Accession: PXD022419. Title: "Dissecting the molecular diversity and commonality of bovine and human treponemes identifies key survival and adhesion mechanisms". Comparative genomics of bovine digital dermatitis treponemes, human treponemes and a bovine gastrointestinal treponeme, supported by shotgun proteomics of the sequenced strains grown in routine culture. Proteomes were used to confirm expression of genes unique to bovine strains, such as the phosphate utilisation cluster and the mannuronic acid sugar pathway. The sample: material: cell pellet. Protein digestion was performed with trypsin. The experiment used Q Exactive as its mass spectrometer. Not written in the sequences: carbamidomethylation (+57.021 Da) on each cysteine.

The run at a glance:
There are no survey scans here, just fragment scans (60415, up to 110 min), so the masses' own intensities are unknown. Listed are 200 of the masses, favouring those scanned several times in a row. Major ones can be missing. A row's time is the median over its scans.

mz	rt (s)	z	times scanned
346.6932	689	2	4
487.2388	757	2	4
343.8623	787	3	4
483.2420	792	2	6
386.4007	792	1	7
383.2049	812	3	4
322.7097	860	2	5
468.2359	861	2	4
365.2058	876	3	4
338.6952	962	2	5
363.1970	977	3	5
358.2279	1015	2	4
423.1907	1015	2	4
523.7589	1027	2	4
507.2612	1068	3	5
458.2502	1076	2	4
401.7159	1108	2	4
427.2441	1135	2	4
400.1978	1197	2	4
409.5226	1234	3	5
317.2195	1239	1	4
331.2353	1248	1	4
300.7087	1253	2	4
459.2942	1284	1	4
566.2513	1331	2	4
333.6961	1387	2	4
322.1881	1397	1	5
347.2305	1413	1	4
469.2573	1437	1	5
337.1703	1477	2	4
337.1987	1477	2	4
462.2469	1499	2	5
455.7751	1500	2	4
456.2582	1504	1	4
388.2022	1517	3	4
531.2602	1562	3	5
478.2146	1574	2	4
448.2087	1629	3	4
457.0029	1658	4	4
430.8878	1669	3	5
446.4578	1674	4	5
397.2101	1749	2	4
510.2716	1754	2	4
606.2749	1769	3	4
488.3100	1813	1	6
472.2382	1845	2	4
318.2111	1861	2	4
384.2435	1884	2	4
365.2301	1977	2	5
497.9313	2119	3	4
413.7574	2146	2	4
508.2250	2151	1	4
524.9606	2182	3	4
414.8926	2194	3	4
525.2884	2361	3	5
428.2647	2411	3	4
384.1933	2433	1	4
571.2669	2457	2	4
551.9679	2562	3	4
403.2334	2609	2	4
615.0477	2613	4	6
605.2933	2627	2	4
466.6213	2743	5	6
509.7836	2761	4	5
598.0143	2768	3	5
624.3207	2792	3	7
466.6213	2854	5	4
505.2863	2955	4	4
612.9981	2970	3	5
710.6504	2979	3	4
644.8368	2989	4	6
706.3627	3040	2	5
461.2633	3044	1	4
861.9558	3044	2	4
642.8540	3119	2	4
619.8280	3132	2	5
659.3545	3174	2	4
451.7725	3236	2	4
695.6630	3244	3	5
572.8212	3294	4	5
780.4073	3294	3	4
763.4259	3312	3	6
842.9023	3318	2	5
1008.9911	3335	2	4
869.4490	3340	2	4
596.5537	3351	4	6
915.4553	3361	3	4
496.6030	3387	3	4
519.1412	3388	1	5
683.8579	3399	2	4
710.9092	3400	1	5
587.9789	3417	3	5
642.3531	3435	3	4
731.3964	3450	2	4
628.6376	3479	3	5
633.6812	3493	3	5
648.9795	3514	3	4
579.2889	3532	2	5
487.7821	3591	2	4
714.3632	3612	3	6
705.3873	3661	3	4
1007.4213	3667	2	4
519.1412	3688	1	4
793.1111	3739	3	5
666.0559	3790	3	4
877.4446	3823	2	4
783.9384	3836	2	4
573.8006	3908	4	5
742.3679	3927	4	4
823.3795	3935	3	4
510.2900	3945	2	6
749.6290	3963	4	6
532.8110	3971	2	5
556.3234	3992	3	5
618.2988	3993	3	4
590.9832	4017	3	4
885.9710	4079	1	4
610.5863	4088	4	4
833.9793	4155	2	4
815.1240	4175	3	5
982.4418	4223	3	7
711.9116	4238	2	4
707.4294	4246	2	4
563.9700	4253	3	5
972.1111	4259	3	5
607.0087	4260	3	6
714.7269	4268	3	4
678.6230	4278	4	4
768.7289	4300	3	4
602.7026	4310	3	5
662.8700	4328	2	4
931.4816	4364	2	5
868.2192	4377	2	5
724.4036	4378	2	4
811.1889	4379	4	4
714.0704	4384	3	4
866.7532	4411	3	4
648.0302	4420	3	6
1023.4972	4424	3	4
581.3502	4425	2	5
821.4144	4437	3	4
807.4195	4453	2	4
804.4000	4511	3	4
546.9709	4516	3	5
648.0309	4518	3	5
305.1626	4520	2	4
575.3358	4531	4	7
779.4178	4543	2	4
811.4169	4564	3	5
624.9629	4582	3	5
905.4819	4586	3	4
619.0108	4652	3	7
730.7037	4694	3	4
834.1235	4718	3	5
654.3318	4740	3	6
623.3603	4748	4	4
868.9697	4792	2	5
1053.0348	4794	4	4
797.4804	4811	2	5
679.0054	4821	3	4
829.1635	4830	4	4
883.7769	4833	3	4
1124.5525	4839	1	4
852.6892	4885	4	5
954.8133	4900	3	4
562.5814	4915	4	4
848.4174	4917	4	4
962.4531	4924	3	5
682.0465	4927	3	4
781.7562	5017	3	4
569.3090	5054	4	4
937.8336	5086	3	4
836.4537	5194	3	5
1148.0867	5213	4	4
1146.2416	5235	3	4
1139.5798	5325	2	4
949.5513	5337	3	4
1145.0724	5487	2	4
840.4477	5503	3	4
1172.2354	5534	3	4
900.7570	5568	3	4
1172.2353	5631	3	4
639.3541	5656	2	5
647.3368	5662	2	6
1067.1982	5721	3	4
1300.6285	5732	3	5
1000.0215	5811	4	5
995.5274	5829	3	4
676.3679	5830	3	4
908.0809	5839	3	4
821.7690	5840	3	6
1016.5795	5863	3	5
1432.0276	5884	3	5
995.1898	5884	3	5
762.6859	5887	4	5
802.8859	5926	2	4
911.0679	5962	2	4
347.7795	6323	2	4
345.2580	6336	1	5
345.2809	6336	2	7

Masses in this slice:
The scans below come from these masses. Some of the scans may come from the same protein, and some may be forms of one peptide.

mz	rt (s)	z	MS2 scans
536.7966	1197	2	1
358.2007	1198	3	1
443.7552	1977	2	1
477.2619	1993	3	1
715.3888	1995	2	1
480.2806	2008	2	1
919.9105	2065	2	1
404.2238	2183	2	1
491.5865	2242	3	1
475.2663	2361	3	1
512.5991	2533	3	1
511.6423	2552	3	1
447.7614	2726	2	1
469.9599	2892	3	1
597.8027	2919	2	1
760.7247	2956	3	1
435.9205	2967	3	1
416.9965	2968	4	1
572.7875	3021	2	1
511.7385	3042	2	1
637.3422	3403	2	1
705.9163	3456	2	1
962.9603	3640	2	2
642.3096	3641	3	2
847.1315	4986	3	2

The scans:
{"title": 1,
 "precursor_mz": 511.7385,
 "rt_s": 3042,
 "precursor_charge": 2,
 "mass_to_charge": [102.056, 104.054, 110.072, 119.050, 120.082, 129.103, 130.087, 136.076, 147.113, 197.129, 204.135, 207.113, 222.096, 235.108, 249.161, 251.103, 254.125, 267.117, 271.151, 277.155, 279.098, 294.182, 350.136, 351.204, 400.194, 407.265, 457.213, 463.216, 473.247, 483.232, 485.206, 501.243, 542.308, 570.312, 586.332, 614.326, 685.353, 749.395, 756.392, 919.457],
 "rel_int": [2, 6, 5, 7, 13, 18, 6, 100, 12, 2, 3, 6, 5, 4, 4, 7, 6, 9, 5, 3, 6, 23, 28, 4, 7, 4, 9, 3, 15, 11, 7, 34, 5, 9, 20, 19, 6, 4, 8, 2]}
Best hit: MYFTEFGK
Confidence: 0.35
Alternatives: another sequence or form, probability 0.65
Protein: Alpha/beta hydrolase (FUT82_15430, A0A0B7GUA3, Treponema phagedenis), if the peptide is right
Annotated peaks:
- immonium E, 102.056
- immonium M, 104.054
- immonium F, 120.082
- y1-H2O, 129.103
- y1-NH3, 130.087
- immonium Y, 136.076
- y1, 147.113
- y2, 204.135
- a2, 267.117
- y3, 351.204
- y4-NH3, 463.216
Probable co-eluting peptide: NRETIYADYIFK, 3+, precursor 511.60. Ions: b2 271.151, y2 294.182, b3 400.194, y3 407.265, b4 501.243, b5 614.326, y5 685.353, y6 756.392, y7 919.457

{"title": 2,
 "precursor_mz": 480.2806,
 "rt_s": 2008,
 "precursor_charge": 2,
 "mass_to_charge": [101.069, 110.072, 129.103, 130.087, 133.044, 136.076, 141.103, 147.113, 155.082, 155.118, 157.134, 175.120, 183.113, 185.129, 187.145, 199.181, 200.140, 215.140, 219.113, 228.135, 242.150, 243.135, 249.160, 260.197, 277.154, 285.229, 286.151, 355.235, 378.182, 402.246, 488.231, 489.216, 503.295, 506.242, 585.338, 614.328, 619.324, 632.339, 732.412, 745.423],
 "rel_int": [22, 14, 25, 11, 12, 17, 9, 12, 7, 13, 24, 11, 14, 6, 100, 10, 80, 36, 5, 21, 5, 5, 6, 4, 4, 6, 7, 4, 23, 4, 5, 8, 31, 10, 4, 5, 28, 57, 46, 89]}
Best hit: TLIETVQR
Confidence: 0.70
Alternatives: TLLETNLR, probability 0.20
Different peptides fit this precursor.
Protein: UDP-N-acetylenolpyruvoylglucosamine reductase (murB, A0A0B7GRS9, Treponema phagedenis), if the peptide is right
Annotated peaks (top candidate):
- y1, 175.120
- a2, 187.145
- b2, 215.140
- internal IE, 243.135
- y2-NH3, 286.151
- y3, 402.246
- y4, 503.295
- y5-H2O, 614.328
- y5, 632.339
- y6, 745.423
Probable co-eluting peptide: NIILQCAK, 2+, precursor 480.27. Ions: y1 147.113, b2 228.135, y3 378.182, y4 506.242, y5 619.324, y6 732.412

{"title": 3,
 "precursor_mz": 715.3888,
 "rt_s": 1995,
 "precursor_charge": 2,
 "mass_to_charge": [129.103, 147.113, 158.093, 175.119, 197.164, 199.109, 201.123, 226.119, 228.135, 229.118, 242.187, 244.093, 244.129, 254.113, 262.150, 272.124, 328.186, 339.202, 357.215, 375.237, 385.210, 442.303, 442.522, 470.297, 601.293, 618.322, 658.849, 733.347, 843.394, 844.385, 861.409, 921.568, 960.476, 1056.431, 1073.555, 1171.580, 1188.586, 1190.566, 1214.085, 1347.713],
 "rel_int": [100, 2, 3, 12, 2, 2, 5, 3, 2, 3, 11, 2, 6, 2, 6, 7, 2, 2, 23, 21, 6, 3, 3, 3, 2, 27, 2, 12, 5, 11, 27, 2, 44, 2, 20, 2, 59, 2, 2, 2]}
Best hit: LKDIVQDQDLSR
Confidence: 0.99
Protein: ATP-dependent protease ATPase subunit HslU (hslU, A0A0B7GV17, Treponema phagedenis)
Annotated peaks:
- y1-NH3, 158.093
- y1, 175.119
- internal LS, 201.123
- internal VQ, 228.135
- internal DI, 229.118
- b2, 242.187
- internal QD, 244.093
- internal KD, 244.129
- y2, 262.150
- internal DIV, 328.186
- b3-H2O, 339.202
- b3, 357.215
- y3, 375.237
- a4, 442.303
- b4, 470.297
- y5-NH3, 601.293
- y5, 618.322
- y11^2, 658.849
- y6, 733.347
- y7-H2O, 843.394
- y7-NH3, 844.385
- y7, 861.409
- y8, 960.476
- y9, 1073.555
- y10, 1188.586

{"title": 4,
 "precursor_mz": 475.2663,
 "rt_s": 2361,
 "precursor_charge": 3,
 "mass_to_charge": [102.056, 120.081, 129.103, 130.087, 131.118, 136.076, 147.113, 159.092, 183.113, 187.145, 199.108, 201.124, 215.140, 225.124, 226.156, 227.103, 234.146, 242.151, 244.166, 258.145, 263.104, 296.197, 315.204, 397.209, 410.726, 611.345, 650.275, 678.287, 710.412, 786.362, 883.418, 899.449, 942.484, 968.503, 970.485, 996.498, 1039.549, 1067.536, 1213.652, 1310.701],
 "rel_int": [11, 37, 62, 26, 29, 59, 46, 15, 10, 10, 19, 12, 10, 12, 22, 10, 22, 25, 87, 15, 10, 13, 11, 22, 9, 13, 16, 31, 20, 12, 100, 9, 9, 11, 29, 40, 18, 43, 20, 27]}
Best hit: LPEEIREEIAPK
Confidence: 0.99
Protein: ATP-dependent protease ATPase subunit HslU (hslU, A0A0B7GV17, Treponema phagedenis)
Annotated peaks:
- immonium E, 102.056
- y1-H2O, 129.103
- y1-NH3, 130.087
- y1, 147.113
- y2-H2O, 226.156
- y2, 244.166
- y3, 315.204
- a8, 968.503
- b8, 996.498
- y10, 1213.652
- y11, 1310.701

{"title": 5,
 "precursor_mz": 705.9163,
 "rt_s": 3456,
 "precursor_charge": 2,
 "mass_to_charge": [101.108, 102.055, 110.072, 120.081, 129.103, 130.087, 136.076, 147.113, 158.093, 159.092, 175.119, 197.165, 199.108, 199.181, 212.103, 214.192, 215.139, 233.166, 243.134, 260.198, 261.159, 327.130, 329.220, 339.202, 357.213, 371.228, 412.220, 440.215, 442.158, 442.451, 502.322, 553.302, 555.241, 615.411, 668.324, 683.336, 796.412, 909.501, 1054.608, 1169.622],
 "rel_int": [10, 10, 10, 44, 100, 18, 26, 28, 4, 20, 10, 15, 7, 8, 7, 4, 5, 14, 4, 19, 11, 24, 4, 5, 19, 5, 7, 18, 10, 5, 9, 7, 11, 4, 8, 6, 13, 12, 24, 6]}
Best hit: KIDPNDIILELK
Confidence: 0.99
Protein: ABC transporter ATP-binding protein (FUT82_05575, A0AAE6ISG5, Treponema phagedenis)
Annotated peaks:
- a1, 101.108
- immonium E, 102.055
- y1-H2O, 129.103
- y1-NH3, 130.087
- y1, 147.113
- a2, 214.192
- y2, 260.198
- internal DPN, 327.130
- a3, 329.220
- b3-H2O, 339.202
- b3, 357.213
- y3-H2O, 371.228
- internal IDPN, 440.215
- internal DPND, 442.158
- y4, 502.322
- y5, 615.411
- b6, 683.336
- b7, 796.412
- b8, 909.501
- y9, 1054.608
- y10, 1169.622

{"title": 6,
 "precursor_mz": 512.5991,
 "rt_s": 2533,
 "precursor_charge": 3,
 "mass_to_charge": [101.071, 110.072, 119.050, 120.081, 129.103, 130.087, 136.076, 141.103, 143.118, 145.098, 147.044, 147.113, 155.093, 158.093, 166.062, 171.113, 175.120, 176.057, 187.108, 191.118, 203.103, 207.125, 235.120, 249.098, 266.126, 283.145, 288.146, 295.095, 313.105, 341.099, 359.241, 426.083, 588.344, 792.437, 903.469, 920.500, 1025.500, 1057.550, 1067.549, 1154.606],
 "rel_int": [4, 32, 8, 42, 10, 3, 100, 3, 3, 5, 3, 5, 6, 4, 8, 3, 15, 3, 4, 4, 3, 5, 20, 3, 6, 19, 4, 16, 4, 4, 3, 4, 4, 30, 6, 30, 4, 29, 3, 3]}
Best hit: YFAPHQGFTQALR
Confidence: 0.99
Protein: ABC transporter ATP-binding protein (FUT82_05575, A0AAE6ISG5, Treponema phagedenis)
Annotated peaks:
- immonium Q, 101.071
- immonium H, 110.072
- immonium F, 120.081
- immonium Y, 136.076
- y1-NH3, 158.093
- y1, 175.120
- internal PH-CO, 207.125
- internal PH, 235.120
- internal HQ, 266.126
- a2, 283.145
- y3, 359.241
- y5, 588.344
- y7, 792.437
- y8-NH3, 903.469
- y8, 920.500
- y9, 1057.550
- y10, 1154.606

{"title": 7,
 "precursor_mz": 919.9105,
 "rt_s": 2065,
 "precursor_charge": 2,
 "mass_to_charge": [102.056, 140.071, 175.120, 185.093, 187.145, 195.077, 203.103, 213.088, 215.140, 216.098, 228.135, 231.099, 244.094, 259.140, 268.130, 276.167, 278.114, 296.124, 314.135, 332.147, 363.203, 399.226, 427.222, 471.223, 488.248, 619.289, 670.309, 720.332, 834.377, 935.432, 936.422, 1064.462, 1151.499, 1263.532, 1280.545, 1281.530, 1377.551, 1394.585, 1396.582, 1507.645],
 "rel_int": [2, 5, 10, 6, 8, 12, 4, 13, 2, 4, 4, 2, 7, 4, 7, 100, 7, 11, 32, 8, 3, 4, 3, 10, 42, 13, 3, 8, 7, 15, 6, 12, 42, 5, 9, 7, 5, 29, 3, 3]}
Best hit: ETTLNESETNTMPDTR
Confidence: 0.99
Protein: a variant or close relative of ATP-dependent protease ATPase subunit HslU (hslU, A0A0B7GV17, Treponema phagedenis)
Annotated peaks:
- a1, 102.056
- y1, 175.120
- internal TL-CO, 187.145
- a2, 203.103
- b2-H2O, 213.088
- internal TL, 215.140
- internal TN, 216.098
- internal LN, 228.135
- b2, 231.099
- internal NE, 244.094
- y2-NH3, 259.140
- y2, 276.167
- b3-H2O, 314.135
- b3, 332.147
- b4-H2O, 427.222
- y4-NH3, 471.223
- y4, 488.248
- y5, 619.289
- b6-H2O, 670.309
- y6, 720.332
- y7, 834.377
- y8, 935.432
- y9, 1064.462
- y10, 1151.499
- y11-NH3, 1263.532
- y11, 1280.545
- y12-NH3, 1377.551
- y12, 1394.585

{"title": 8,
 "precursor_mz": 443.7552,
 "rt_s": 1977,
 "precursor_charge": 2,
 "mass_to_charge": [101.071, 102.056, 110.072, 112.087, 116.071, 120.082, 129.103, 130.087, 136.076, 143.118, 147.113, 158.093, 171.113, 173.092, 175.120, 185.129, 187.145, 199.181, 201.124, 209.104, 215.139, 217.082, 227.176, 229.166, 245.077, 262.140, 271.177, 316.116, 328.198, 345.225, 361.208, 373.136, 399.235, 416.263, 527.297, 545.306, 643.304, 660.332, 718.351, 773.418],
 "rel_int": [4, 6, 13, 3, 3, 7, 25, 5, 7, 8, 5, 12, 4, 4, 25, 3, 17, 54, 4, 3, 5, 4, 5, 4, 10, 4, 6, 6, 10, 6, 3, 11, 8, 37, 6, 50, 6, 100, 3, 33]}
Best hit: IIDEAGLR
Confidence: 0.95
Protein: UDP-N-acetylenolpyruvoylglucosamine reductase (murB, A0A0B7GRS9, Treponema phagedenis)
Annotated peaks:
- immonium E, 102.056
- immonium R-NH3, 112.087
- internal GL-CO, 143.118
- y1-NH3, 158.093
- internal GL, 171.113
- y1, 175.120
- a2, 199.181
- internal DE-CO, 217.082
- b2, 227.176
- internal DE, 245.077
- y2-NH3, 271.177
- internal DEA, 316.116
- y3-NH3, 328.198
- y3, 345.225
- internal DEAG, 373.136
- y4-NH3, 399.235
- y4, 416.263
- y5-H2O, 527.297
- y5, 545.306
- y6-NH3, 643.304
- y6, 660.332
- y7, 773.418

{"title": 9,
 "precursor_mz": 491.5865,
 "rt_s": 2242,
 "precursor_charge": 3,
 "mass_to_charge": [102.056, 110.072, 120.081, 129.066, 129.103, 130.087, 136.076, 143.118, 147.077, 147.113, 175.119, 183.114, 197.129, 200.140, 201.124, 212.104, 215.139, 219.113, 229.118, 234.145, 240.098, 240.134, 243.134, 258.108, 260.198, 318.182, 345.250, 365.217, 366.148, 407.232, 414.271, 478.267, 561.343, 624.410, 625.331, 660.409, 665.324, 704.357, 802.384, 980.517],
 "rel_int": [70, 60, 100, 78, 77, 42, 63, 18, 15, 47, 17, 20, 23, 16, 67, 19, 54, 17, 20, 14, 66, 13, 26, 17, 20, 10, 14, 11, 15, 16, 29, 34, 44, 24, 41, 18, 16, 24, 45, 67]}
Best hit: VELESLHQENFK
Confidence: 0.90
Protein: ATP-dependent protease ATPase subunit HslU (hslU, A0A0B7GV17, Treponema phagedenis)
Annotated peaks:
- immonium E, 102.056
- immonium H, 110.072
- immonium F, 120.081
- y1-H2O, 129.103
- y1-NH3, 130.087
- y1, 147.113
- a2, 201.124
- b2, 229.118
- y5, 665.324
- y6, 802.384

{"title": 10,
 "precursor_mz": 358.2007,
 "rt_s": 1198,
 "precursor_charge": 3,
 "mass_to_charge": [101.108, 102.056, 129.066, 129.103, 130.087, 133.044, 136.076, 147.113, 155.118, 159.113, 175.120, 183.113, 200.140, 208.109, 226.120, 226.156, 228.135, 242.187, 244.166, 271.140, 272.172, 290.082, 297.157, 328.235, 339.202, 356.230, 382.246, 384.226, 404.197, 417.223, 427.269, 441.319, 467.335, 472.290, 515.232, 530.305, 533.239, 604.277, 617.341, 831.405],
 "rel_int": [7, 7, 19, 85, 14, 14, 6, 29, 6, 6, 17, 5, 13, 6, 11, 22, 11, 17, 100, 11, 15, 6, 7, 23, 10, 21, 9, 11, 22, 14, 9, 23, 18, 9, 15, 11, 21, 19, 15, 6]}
Best hit: IKNIAECPK
Confidence: 0.99
Protein: Uncharacterized protein (FUT82_06705, A0A0B7GTJ3, Treponema phagedenis)
Annotated peaks:
- immonium K, 101.108
- immonium E, 102.056
- y1-H2O, 129.103
- y1-NH3, 130.087
- immonium C(cam), 133.044
- y1, 147.113
- internal NI-CO, 200.140
- b4-H2O^2, 226.156
- internal NI, 228.135
- b2, 242.187
- y2, 244.166
- internal EC, 290.082
- a3, 328.235
- b3-NH3, 339.202
- b3, 356.230
- y3, 404.197
- internal KNIA, 427.269
- y4-H2O, 515.232
- y4, 533.239
- y5, 604.277
- y7, 831.405

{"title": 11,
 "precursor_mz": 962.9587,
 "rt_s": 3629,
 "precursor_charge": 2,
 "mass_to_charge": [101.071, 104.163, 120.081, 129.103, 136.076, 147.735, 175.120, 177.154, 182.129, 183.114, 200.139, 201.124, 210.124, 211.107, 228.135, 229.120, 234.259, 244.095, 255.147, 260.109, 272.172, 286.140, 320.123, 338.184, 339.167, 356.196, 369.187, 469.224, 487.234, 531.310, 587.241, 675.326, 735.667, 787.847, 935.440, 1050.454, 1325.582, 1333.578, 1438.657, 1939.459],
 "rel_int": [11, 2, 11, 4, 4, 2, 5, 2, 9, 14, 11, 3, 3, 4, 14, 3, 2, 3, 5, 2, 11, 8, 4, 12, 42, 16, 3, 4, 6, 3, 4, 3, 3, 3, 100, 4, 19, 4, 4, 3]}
Best hit: QVQMIFQDPYASMNPR
Confidence: 0.99
Protein: ABC transporter ATP-binding protein (FUT82_05575, A0AAE6ISG5, Treponema phagedenis)
Annotated peaks:
- a1, 101.071
- immonium F, 120.081
- immonium Y, 136.076
- y1, 175.120
- a2, 200.139
- b2-H2O, 210.124
- b2-NH3, 211.107
- b2, 228.135
- internal QD, 244.095
- y2-NH3, 255.147
- internal QM, 260.109
- y2, 272.172
- b3-H2O, 338.184
- b3-NH3, 339.167
- b3, 356.196
- y3-NH3, 369.187
- b4-H2O, 469.224
- b4, 487.234
- y6, 675.326
- y8, 935.440
- y9, 1050.454
- y11, 1325.582

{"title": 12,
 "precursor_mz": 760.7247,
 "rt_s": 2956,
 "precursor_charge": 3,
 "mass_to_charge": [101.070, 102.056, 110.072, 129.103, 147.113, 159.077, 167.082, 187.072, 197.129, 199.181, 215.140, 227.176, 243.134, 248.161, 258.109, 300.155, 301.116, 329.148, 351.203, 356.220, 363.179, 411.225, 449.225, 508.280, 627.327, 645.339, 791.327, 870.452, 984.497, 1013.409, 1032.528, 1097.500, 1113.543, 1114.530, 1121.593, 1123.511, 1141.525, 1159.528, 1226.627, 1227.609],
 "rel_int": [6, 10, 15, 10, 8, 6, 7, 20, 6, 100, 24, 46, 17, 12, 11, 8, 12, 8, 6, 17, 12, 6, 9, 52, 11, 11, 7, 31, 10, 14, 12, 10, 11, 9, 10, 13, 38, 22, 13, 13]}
Best hit: IIELGEANDVIENPQHPYTK
Confidence: 0.99
Protein: ABC transporter ATP-binding protein (FUT82_05575, A0AAE6ISG5, Treponema phagedenis)
Annotated peaks:
- immonium Q, 101.070
- immonium E, 102.056
- immonium H, 110.072
- y1-H2O, 129.103
- y1, 147.113
- internal GE-CO, 159.077
- internal GE, 187.072
- a2, 199.181
- internal IE-CO, 215.140
- b2, 227.176
- internal IE, 243.134
- y2, 248.161
- internal GEA, 258.109
- internal ELG, 300.155
- internal AND, 301.116
- internal NDV, 329.148
- b3, 356.220
- internal PQH, 363.179
- y3, 411.225
- y4, 508.280
- y5-H2O, 627.327
- y5, 645.339
- y7, 870.452
- y8, 984.497
- y9, 1113.543
- y10, 1226.627

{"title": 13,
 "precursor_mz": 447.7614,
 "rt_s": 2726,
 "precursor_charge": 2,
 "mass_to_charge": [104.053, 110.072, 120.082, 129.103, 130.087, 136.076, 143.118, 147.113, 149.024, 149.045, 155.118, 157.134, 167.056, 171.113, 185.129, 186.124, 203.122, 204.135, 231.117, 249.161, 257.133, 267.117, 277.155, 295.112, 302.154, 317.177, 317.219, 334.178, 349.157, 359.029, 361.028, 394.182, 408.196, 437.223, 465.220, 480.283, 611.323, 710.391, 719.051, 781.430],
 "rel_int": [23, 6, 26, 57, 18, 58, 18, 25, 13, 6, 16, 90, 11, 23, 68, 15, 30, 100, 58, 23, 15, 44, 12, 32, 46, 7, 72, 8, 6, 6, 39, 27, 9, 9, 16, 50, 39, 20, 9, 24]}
Best hit: IAVMYLGK
Confidence: 0.99
Protein: ABC transporter ATP-binding protein (FUT82_05575, A0AAE6ISG5, Treponema phagedenis)
Annotated peaks:
- immonium M, 104.053
- y1-H2O, 129.103
- y1-NH3, 130.087
- immonium Y, 136.076
- internal AV-CO, 143.118
- y1, 147.113
- a2, 157.134
- internal AV, 171.113
- b2, 185.129
- y2-H2O, 186.124
- internal VM-CO, 203.122
- y2, 204.135
- internal VM, 231.117
- internal YL-CO, 249.161
- internal MY-CO, 267.117
- internal YL, 277.155
- internal MY, 295.112
- internal AVM, 302.154
- y3, 317.219
- internal YLG, 334.178
- internal VMY, 394.182
- internal MYL, 408.196
- internal AVMY, 465.220
- y4, 480.283
- y5, 611.323
- y6, 710.391
- y7, 781.430

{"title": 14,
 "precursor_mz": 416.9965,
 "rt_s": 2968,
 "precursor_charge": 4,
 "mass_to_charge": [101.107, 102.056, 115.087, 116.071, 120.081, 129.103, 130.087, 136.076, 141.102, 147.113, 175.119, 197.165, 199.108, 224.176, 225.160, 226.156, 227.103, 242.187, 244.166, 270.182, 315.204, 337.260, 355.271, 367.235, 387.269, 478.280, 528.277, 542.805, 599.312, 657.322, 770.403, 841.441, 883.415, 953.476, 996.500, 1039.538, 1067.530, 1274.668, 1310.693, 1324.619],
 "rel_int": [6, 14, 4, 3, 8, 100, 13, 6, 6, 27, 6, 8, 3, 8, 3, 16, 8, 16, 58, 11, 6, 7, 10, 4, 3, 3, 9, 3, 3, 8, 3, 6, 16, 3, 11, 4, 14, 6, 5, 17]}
Compared with scan 4, this peptide measures about 241.18 Da heavier. Shared peaks include that scan's y1, y2, y3 and y11.
Best hit: LKLPEEIREEIAPK
Confidence: 0.99
Protein: ATP-dependent protease ATPase subunit HslU (hslU, A0A0B7GV17, Treponema phagedenis)
Annotated peaks:
- immonium K, 101.107
- immonium E, 102.056
- y1-H2O, 129.103
- y1-NH3, 130.087
- y1, 147.113
- b2-H2O, 224.176
- b2-NH3, 225.160
- y2-H2O, 226.156
- b2, 242.187
- y2, 244.166
- y3, 315.204
- b3-H2O, 337.260
- b3, 355.271
- y8^2, 478.280
- internal EEIR, 528.277
- y9^2, 542.805
- y11, 1310.693

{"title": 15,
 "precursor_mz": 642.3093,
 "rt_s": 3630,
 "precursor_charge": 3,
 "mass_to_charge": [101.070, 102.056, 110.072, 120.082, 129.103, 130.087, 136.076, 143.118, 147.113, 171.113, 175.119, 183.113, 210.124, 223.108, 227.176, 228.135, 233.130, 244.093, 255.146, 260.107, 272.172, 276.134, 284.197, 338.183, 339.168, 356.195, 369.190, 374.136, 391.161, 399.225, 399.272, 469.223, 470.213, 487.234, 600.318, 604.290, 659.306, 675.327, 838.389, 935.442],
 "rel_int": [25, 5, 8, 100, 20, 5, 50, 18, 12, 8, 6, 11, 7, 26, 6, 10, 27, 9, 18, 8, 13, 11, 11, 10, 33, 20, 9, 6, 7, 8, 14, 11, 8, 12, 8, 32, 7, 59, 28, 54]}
Same neutral mass as scan 11, in a different charge state and at about the same time. The peaks in common include that scan's b2, b3, b4, y1, y2, y6 and y8.
Best hit: QVQMIFQDPYASMNPR
Confidence: 0.99
Protein: ABC transporter ATP-binding protein (FUT82_05575, A0AAE6ISG5, Treponema phagedenis)
Annotated peaks:
- a1, 101.070
- immonium F, 120.082
- immonium Y, 136.076
- y1, 175.119
- b2-H2O, 210.124
- b2, 228.135
- internal QD, 244.093
- y2-NH3, 255.146
- internal QM, 260.107
- y2, 272.172
- internal FQ, 276.134
- b3-H2O, 338.183
- b3-NH3, 339.168
- b3, 356.195
- y3-NH3, 369.190
- internal FQD, 391.161
- b4-H2O, 469.223
- b4, 487.234
- b5, 600.318
- y5, 604.290
- y6, 675.327
- y7, 838.389
- y8, 935.442

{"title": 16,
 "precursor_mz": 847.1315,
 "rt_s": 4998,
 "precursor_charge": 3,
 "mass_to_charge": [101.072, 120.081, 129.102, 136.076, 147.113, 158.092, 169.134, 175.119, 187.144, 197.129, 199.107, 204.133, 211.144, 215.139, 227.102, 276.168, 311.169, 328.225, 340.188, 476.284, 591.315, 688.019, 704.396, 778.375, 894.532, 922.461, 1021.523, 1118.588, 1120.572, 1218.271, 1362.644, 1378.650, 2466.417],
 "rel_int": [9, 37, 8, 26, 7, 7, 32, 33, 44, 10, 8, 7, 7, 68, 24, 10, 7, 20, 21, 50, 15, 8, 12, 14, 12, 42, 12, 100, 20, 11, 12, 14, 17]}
Best hit: TLILNPELIVADEPVSMIDLSTR
Confidence: 0.90
Alternatives: TLILNPEIIVADEPVSMIDLSTR, probability 0.10
These differ only by I and L, which have the same mass.
Protein: ABC transporter ATP-binding protein (FUT82_05575, A0AAE6ISG5, Treponema phagedenis)
Annotated peaks (top candidate):
- y1-NH3, 158.092
- y1, 175.119
- a2, 187.144
- b2-H2O, 197.129
- internal PE-CO, 199.107
- b2, 215.139
- internal PE, 227.102
- y2, 276.168
- b3, 328.225
- internal PEL, 340.188
- y4, 476.284
- y5, 591.315
- y6, 704.396
- b8, 894.532
- y8, 922.461
- y9, 1021.523
- y10, 1118.588
- y12, 1362.644

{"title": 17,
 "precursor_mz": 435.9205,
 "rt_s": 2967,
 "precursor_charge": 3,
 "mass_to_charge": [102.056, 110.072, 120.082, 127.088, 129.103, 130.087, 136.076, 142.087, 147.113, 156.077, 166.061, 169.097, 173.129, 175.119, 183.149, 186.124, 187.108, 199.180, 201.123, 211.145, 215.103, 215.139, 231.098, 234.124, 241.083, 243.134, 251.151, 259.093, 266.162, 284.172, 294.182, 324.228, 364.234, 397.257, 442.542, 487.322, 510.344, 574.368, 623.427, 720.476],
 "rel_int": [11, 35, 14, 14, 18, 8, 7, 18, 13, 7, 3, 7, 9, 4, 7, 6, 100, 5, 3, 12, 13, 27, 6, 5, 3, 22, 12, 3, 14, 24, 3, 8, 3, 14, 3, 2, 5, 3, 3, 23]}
Best hit: DVLEEPLIIHK
Confidence: 0.99
Protein: ABC transporter ATP-binding protein (FUT82_05575, A0AAE6ISG5, Treponema phagedenis)
Annotated peaks:
- immonium E, 102.056
- immonium H, 110.072
- y1-H2O, 129.103
- y1-NH3, 130.087
- y1, 147.113
- internal PL-CO, 183.149
- a2, 187.108
- internal PL, 211.145
- b2, 215.103
- internal LE-CO, 215.139
- internal EE-CO, 231.098
- internal EE-H2O, 241.083
- internal LE, 243.134
- internal IH, 251.151
- internal EE, 259.093
- y2-H2O, 266.162
- y2, 284.172
- internal PLI, 324.228
- internal IIH, 364.234
- y3, 397.257
- y4, 510.344
- y5, 623.427
- y6, 720.476

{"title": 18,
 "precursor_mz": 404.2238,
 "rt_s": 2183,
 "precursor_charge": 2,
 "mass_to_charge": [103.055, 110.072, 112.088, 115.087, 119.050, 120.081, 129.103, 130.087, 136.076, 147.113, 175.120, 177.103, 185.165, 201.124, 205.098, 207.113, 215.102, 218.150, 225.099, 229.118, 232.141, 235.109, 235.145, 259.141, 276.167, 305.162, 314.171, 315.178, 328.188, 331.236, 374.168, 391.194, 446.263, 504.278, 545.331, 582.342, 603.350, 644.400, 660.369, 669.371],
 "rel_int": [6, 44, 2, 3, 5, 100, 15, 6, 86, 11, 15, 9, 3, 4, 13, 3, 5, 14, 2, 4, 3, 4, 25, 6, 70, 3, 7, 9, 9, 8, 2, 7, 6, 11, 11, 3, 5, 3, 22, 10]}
Best hit: FGVIDTR
Confidence: 0.99
Protein: ATP-dependent protease ATPase subunit HslU (hslU, A0A0B7GV17, Treponema phagedenis)
Annotated peaks:
- immonium R-NH3, 112.088
- immonium F, 120.081
- y1, 175.120
- a2, 177.103
- internal ID-CO, 201.124
- b2, 205.098
- internal ID, 229.118
- y2-NH3, 259.141
- y2, 276.167
- internal VID, 328.188
- y3-NH3, 374.168
- y3, 391.194
- y4, 504.278
- y5, 603.350
- y6, 660.369
Probable co-eluting peptide: YVVDLAK, 2+, precursor 404.24. Ions: y1 147.113, y2 218.150, y3 331.236, y4 446.263, y5 545.331, y6 644.400

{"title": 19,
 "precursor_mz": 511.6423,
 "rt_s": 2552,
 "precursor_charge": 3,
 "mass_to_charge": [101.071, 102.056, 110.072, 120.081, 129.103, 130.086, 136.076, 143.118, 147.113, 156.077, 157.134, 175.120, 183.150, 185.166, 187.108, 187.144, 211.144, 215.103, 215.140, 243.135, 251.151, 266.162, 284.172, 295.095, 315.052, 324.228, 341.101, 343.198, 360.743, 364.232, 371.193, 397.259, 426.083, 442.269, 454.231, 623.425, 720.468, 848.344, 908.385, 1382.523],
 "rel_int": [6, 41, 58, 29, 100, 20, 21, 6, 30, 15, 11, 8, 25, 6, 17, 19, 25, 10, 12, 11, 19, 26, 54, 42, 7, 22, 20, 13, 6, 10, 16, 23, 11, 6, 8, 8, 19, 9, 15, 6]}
Compared with scan 17, the neutral mass is about 227.17 Da heavier. Shared peaks include that scan's y1, y2, y3 and y5. Shifted by that mass: that scan's b2 to 442.269 (b4 here).
Best hit: VKDVLEEPLIIHK
Confidence: 0.99
Protein: ABC transporter ATP-binding protein (FUT82_05575, A0AAE6ISG5, Treponema phagedenis)
Annotated peaks:
- immonium E, 102.056
- immonium H, 110.072
- y1-H2O, 129.103
- y1-NH3, 130.086
- y1, 147.113
- b2-NH3, 211.144
- y2-H2O, 266.162
- y2, 284.172
- internal PLI, 324.228
- b3, 343.198
- y6^2, 360.743
- internal IIH, 364.232
- y3, 397.259
- b4, 442.269
- y5, 623.425

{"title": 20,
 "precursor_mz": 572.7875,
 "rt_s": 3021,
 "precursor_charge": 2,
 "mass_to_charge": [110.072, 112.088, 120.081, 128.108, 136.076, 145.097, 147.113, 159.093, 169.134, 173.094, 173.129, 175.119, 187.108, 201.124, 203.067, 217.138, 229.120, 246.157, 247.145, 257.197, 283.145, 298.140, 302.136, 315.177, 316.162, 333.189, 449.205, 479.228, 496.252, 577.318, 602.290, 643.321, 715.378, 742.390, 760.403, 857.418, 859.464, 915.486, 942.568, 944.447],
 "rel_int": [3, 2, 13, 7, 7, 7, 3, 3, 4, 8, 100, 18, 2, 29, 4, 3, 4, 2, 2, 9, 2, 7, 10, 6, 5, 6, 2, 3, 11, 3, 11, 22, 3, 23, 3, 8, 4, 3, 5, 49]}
Best hit: SISDVFYSAR
Confidence: 0.99
Protein: UDP-N-acetylenolpyruvoylglucosamine reductase (murB, A0A0B7GRS9, Treponema phagedenis)
Annotated peaks:
- immonium R-NH3, 112.088
- immonium F, 120.081
- immonium Y, 136.076
- a2, 173.129
- y1, 175.119
- b2, 201.124
- internal SD, 203.067
- y2, 246.157
- internal VF, 247.145
- internal SDV, 302.136
- y3-H2O, 315.177
- y3-NH3, 316.162
- y3, 333.189
- internal SDVF, 449.205
- y4-NH3, 479.228
- y4, 496.252
- y5, 643.321
- y6, 742.390
- y7, 857.418
- y8, 944.447

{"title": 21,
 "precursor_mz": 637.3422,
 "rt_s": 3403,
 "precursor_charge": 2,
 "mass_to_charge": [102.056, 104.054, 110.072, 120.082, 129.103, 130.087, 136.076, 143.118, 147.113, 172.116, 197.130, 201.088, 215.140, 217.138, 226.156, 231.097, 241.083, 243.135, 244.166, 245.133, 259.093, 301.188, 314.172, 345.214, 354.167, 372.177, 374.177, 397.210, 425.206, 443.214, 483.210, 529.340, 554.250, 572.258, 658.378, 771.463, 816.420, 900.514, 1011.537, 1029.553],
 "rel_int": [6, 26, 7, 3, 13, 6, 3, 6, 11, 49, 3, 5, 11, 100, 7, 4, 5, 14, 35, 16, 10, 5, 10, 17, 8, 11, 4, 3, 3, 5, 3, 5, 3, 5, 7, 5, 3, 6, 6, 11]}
Best hit: MIEELEALTPK
Confidence: 0.99
Protein: ATP-dependent protease ATPase subunit HslU (hslU, A0A0B7GV17, Treponema phagedenis)
Annotated peaks:
- immonium E, 102.056
- immonium M, 104.054
- y1-H2O, 129.103
- y1-NH3, 130.087
- y1, 147.113
- internal LT-H2O, 197.130
- internal EA, 201.088
- internal LT, 215.140
- a2, 217.138
- y2-H2O, 226.156
- internal EE-CO, 231.097
- internal EE-H2O, 241.083
- internal IE, 243.135
- y2, 244.166
- b2, 245.133
- internal EE, 259.093
- internal LEA, 314.172
- y3, 345.214
- internal IEE-H2O, 354.167
- internal IEE, 372.177
- b3, 374.177
- internal ELEA, 443.214
- y5, 529.340
- y6, 658.378
- y7, 771.463
- y8, 900.514
- y9-H2O, 1011.537
- y9, 1029.553

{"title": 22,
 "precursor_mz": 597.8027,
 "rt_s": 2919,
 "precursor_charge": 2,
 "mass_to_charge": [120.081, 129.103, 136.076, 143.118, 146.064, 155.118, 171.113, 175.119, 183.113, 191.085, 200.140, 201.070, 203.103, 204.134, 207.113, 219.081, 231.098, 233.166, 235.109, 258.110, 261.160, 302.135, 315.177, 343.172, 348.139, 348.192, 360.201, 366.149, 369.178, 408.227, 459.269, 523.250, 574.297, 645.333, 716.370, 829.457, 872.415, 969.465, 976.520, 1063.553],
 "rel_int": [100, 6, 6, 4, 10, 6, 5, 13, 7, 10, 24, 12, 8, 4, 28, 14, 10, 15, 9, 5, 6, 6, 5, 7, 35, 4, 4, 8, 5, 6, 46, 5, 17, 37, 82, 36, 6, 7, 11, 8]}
Best hit: MSFLAADVNAR
Confidence: 0.99
Protein: ATP-dependent protease ATPase subunit HslU (hslU, A0A0B7GV17, Treponema phagedenis)
Annotated peaks:
- immonium F, 120.081
- y1, 175.119
- a2, 191.085
- b2-H2O, 201.070
- internal SF-CO, 207.113
- b2, 219.081
- internal FL-CO, 233.166
- internal SF, 235.109
- internal AAD, 258.110
- internal FL, 261.160
- y3-NH3, 343.172
- b3-H2O, 348.139
- internal SFL, 348.192
- y3, 360.201
- b3, 366.149
- y4, 459.269
- y5, 574.297
- y6, 645.333
- y7, 716.370
- y8, 829.457
- y9, 976.520
- y10, 1063.553

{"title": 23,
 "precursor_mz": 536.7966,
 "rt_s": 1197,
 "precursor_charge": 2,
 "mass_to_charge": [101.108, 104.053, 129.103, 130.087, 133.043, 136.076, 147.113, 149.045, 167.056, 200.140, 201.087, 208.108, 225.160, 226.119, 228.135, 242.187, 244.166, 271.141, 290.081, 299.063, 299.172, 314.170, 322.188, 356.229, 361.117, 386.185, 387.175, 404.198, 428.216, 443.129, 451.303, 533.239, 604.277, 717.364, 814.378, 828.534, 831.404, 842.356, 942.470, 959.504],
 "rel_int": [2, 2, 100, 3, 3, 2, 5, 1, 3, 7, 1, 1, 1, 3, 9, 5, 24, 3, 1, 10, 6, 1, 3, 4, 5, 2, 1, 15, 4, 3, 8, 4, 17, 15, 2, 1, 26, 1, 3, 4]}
The same neutral mass as scan 10, at another charge and at about the same time. Recurring here: scan 10's b2, b3, y1, y2, y3, y4, y5 and y7.
Best hit: IKNIAECPK
Confidence: 0.99
Protein: Uncharacterized protein (FUT82_06705, A0A0B7GTJ3, Treponema phagedenis)
Annotated peaks:
- immonium K, 101.108
- y1-H2O, 129.103
- y1-NH3, 130.087
- immonium C(cam), 133.043
- y1, 147.113
- internal NI-CO, 200.140
- internal AE, 201.087
- b2-NH3, 225.160
- internal NI, 228.135
- b2, 242.187
- y2, 244.166
- internal EC, 290.081
- internal NIA, 299.172
- internal IAE, 314.170
- b3, 356.229
- internal AEC, 361.117
- y3-H2O, 386.185
- y3-NH3, 387.175
- y3, 404.198
- internal NIAE, 428.216
- b4-H2O, 451.303
- y4, 533.239
- y5, 604.277
- y6, 717.364
- y7-NH3, 814.378
- y7, 831.404
- y8-NH3, 942.470
- y8, 959.504

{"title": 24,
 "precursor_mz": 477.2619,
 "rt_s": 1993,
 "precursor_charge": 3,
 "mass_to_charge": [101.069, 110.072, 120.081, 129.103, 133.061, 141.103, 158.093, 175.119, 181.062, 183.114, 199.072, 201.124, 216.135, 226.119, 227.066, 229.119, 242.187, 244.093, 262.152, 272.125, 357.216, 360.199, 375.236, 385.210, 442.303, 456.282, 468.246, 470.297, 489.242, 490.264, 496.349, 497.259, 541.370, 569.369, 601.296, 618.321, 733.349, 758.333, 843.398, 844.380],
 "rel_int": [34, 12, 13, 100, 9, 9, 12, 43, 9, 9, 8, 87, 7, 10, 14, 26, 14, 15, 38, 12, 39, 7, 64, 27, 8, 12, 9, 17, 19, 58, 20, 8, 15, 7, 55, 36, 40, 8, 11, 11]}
The same neutral mass as scan 3, in a different charge state and at about the same time. Shared peaks include scan 3's b2, b3, b4, y1, y2, y3, y5 and y6.
Best hit: LKDIVQDQDLSR
Confidence: 0.98
Protein: ATP-dependent protease ATPase subunit HslU (hslU, A0A0B7GV17, Treponema phagedenis)
Annotated peaks:
- y1-NH3, 158.093
- y1, 175.119
- internal LS-H2O, 183.114
- internal LS, 201.124
- internal DI, 229.119
- b2, 242.187
- internal QD, 244.093
- y2, 262.152
- b3, 357.216
- y3, 375.236
- a4, 442.303
- internal KDIV, 456.282
- b4, 470.297
- y4, 490.264
- a5, 541.370
- b5, 569.369
- y5-NH3, 601.296
- y5, 618.321
- y6, 733.349
- y7-H2O, 843.398
- y7-NH3, 844.380

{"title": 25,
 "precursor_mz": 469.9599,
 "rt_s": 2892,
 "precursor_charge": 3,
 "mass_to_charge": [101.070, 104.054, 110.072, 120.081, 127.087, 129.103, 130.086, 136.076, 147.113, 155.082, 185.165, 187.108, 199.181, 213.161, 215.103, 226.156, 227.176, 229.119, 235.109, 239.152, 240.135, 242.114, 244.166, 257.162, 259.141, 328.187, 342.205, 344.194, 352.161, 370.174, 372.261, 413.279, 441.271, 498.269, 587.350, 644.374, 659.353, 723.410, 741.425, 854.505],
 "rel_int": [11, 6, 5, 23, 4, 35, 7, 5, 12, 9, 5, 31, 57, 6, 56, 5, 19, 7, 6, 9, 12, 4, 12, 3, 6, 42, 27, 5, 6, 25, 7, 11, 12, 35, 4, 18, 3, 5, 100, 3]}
Best hit: LLDVLLPGSQKPK
Confidence: 0.99
Protein: ATP-dependent protease ATPase subunit HslU (hslU, A0A0B7GV17, Treponema phagedenis)
Annotated peaks:
- immonium Q, 101.070
- internal PG-CO, 127.087
- y1-H2O, 129.103
- y1-NH3, 130.086
- y1, 147.113
- internal PG, 155.082
- internal VL-CO, 185.165
- internal DV-CO, 187.108
- a2, 199.181
- internal VL, 213.161
- internal DV, 215.103
- y2-H2O, 226.156
- b2, 227.176
- internal LD, 229.119
- internal PGS, 242.114
- y2, 244.166
- internal QK, 257.162
- internal LDV, 328.187
- b3, 342.205
- internal SQK, 344.194
- internal PGSQ, 370.174
- y3, 372.261
- a4, 413.279
- b4, 441.271
- internal PGSQK, 498.269
- y5, 587.350
- y6, 644.374
- y7-H2O, 723.410
- y7, 741.425
- y8, 854.505

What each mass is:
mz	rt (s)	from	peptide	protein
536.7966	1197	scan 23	IKNIAECPK	Uncharacterized protein (A0A0B7GTJ3)
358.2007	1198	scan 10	IKNIAECPK	Uncharacterized protein (A0A0B7GTJ3)
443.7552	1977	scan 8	IIDEAGLR	murB
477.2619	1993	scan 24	LKDIVQDQDLSR	hslU
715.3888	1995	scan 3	LKDIVQDQDLSR	hslU
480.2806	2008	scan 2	TLIETVQR (uncertain)	murB, if the peptide is right
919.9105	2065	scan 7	ETTLNESETNTMPDTR	a variant or close relative of hslU
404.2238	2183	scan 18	FGVIDTR	hslU
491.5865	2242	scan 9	VELESLHQENFK	hslU
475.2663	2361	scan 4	LPEEIREEIAPK	hslU
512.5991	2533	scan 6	YFAPHQGFTQALR	ABC transporter ATP-binding protein (A0AAE6ISG5)
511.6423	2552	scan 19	VKDVLEEPLIIHK	ABC transporter ATP-binding protein (A0AAE6ISG5)
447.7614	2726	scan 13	IAVMYLGK	ABC transporter ATP-binding protein (A0AAE6ISG5)
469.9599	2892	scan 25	LLDVLLPGSQKPK	hslU
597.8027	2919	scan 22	MSFLAADVNAR	hslU
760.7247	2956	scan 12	IIELGEANDVIENPQHPYTK	ABC transporter ATP-binding protein (A0AAE6ISG5)
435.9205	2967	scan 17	DVLEEPLIIHK	ABC transporter ATP-binding protein (A0AAE6ISG5)
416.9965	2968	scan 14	LKLPEEIREEIAPK	hslU
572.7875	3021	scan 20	SISDVFYSAR	murB
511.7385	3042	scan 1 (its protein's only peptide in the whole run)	MYFTEFGK (only a guess)	Alpha/beta hydrolase (A0A0B7GUA3), if the peptide is right (rests on one peptide)
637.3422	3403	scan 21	MIEELEALTPK	hslU
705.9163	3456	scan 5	KIDPNDIILELK	ABC transporter ATP-binding protein (A0AAE6ISG5)
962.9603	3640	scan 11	QVQMIFQDPYASMNPR	ABC transporter ATP-binding protein (A0AAE6ISG5)
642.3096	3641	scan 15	QVQMIFQDPYASMNPR	ABC transporter ATP-binding protein (A0AAE6ISG5)
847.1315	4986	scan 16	TLILNPELIVADEPVSMIDLSTR	ABC transporter ATP-binding protein (A0AAE6ISG5)

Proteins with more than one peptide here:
- Scans 3, 4, 7, 9, 14, 18, 21, 22, 24 and 25: 9 peptides of ATP-dependent protease ATPase subunit HslU (hslU, A0A0B7GV17, Treponema phagedenis) or of its close relatives.
- Scans 5, 6, 11, 12, 13, 15, 16, 17 and 19: 8 peptides of ABC transporter ATP-binding protein (FUT82_05575, A0AAE6ISG5, Treponema phagedenis). These scans cover residues 12-23, 28-40, 112-127, 130-142, 190-212 and 247-274 of its 350 residues.
- Scans 8 and 20: 2 peptides of UDP-N-acetylenolpyruvoylglucosamine reductase (murB, A0A0B7GRS9, Treponema phagedenis). These scans cover residues 149-158 and 255-262 of its 320 residues. Scan 2 may belong here too.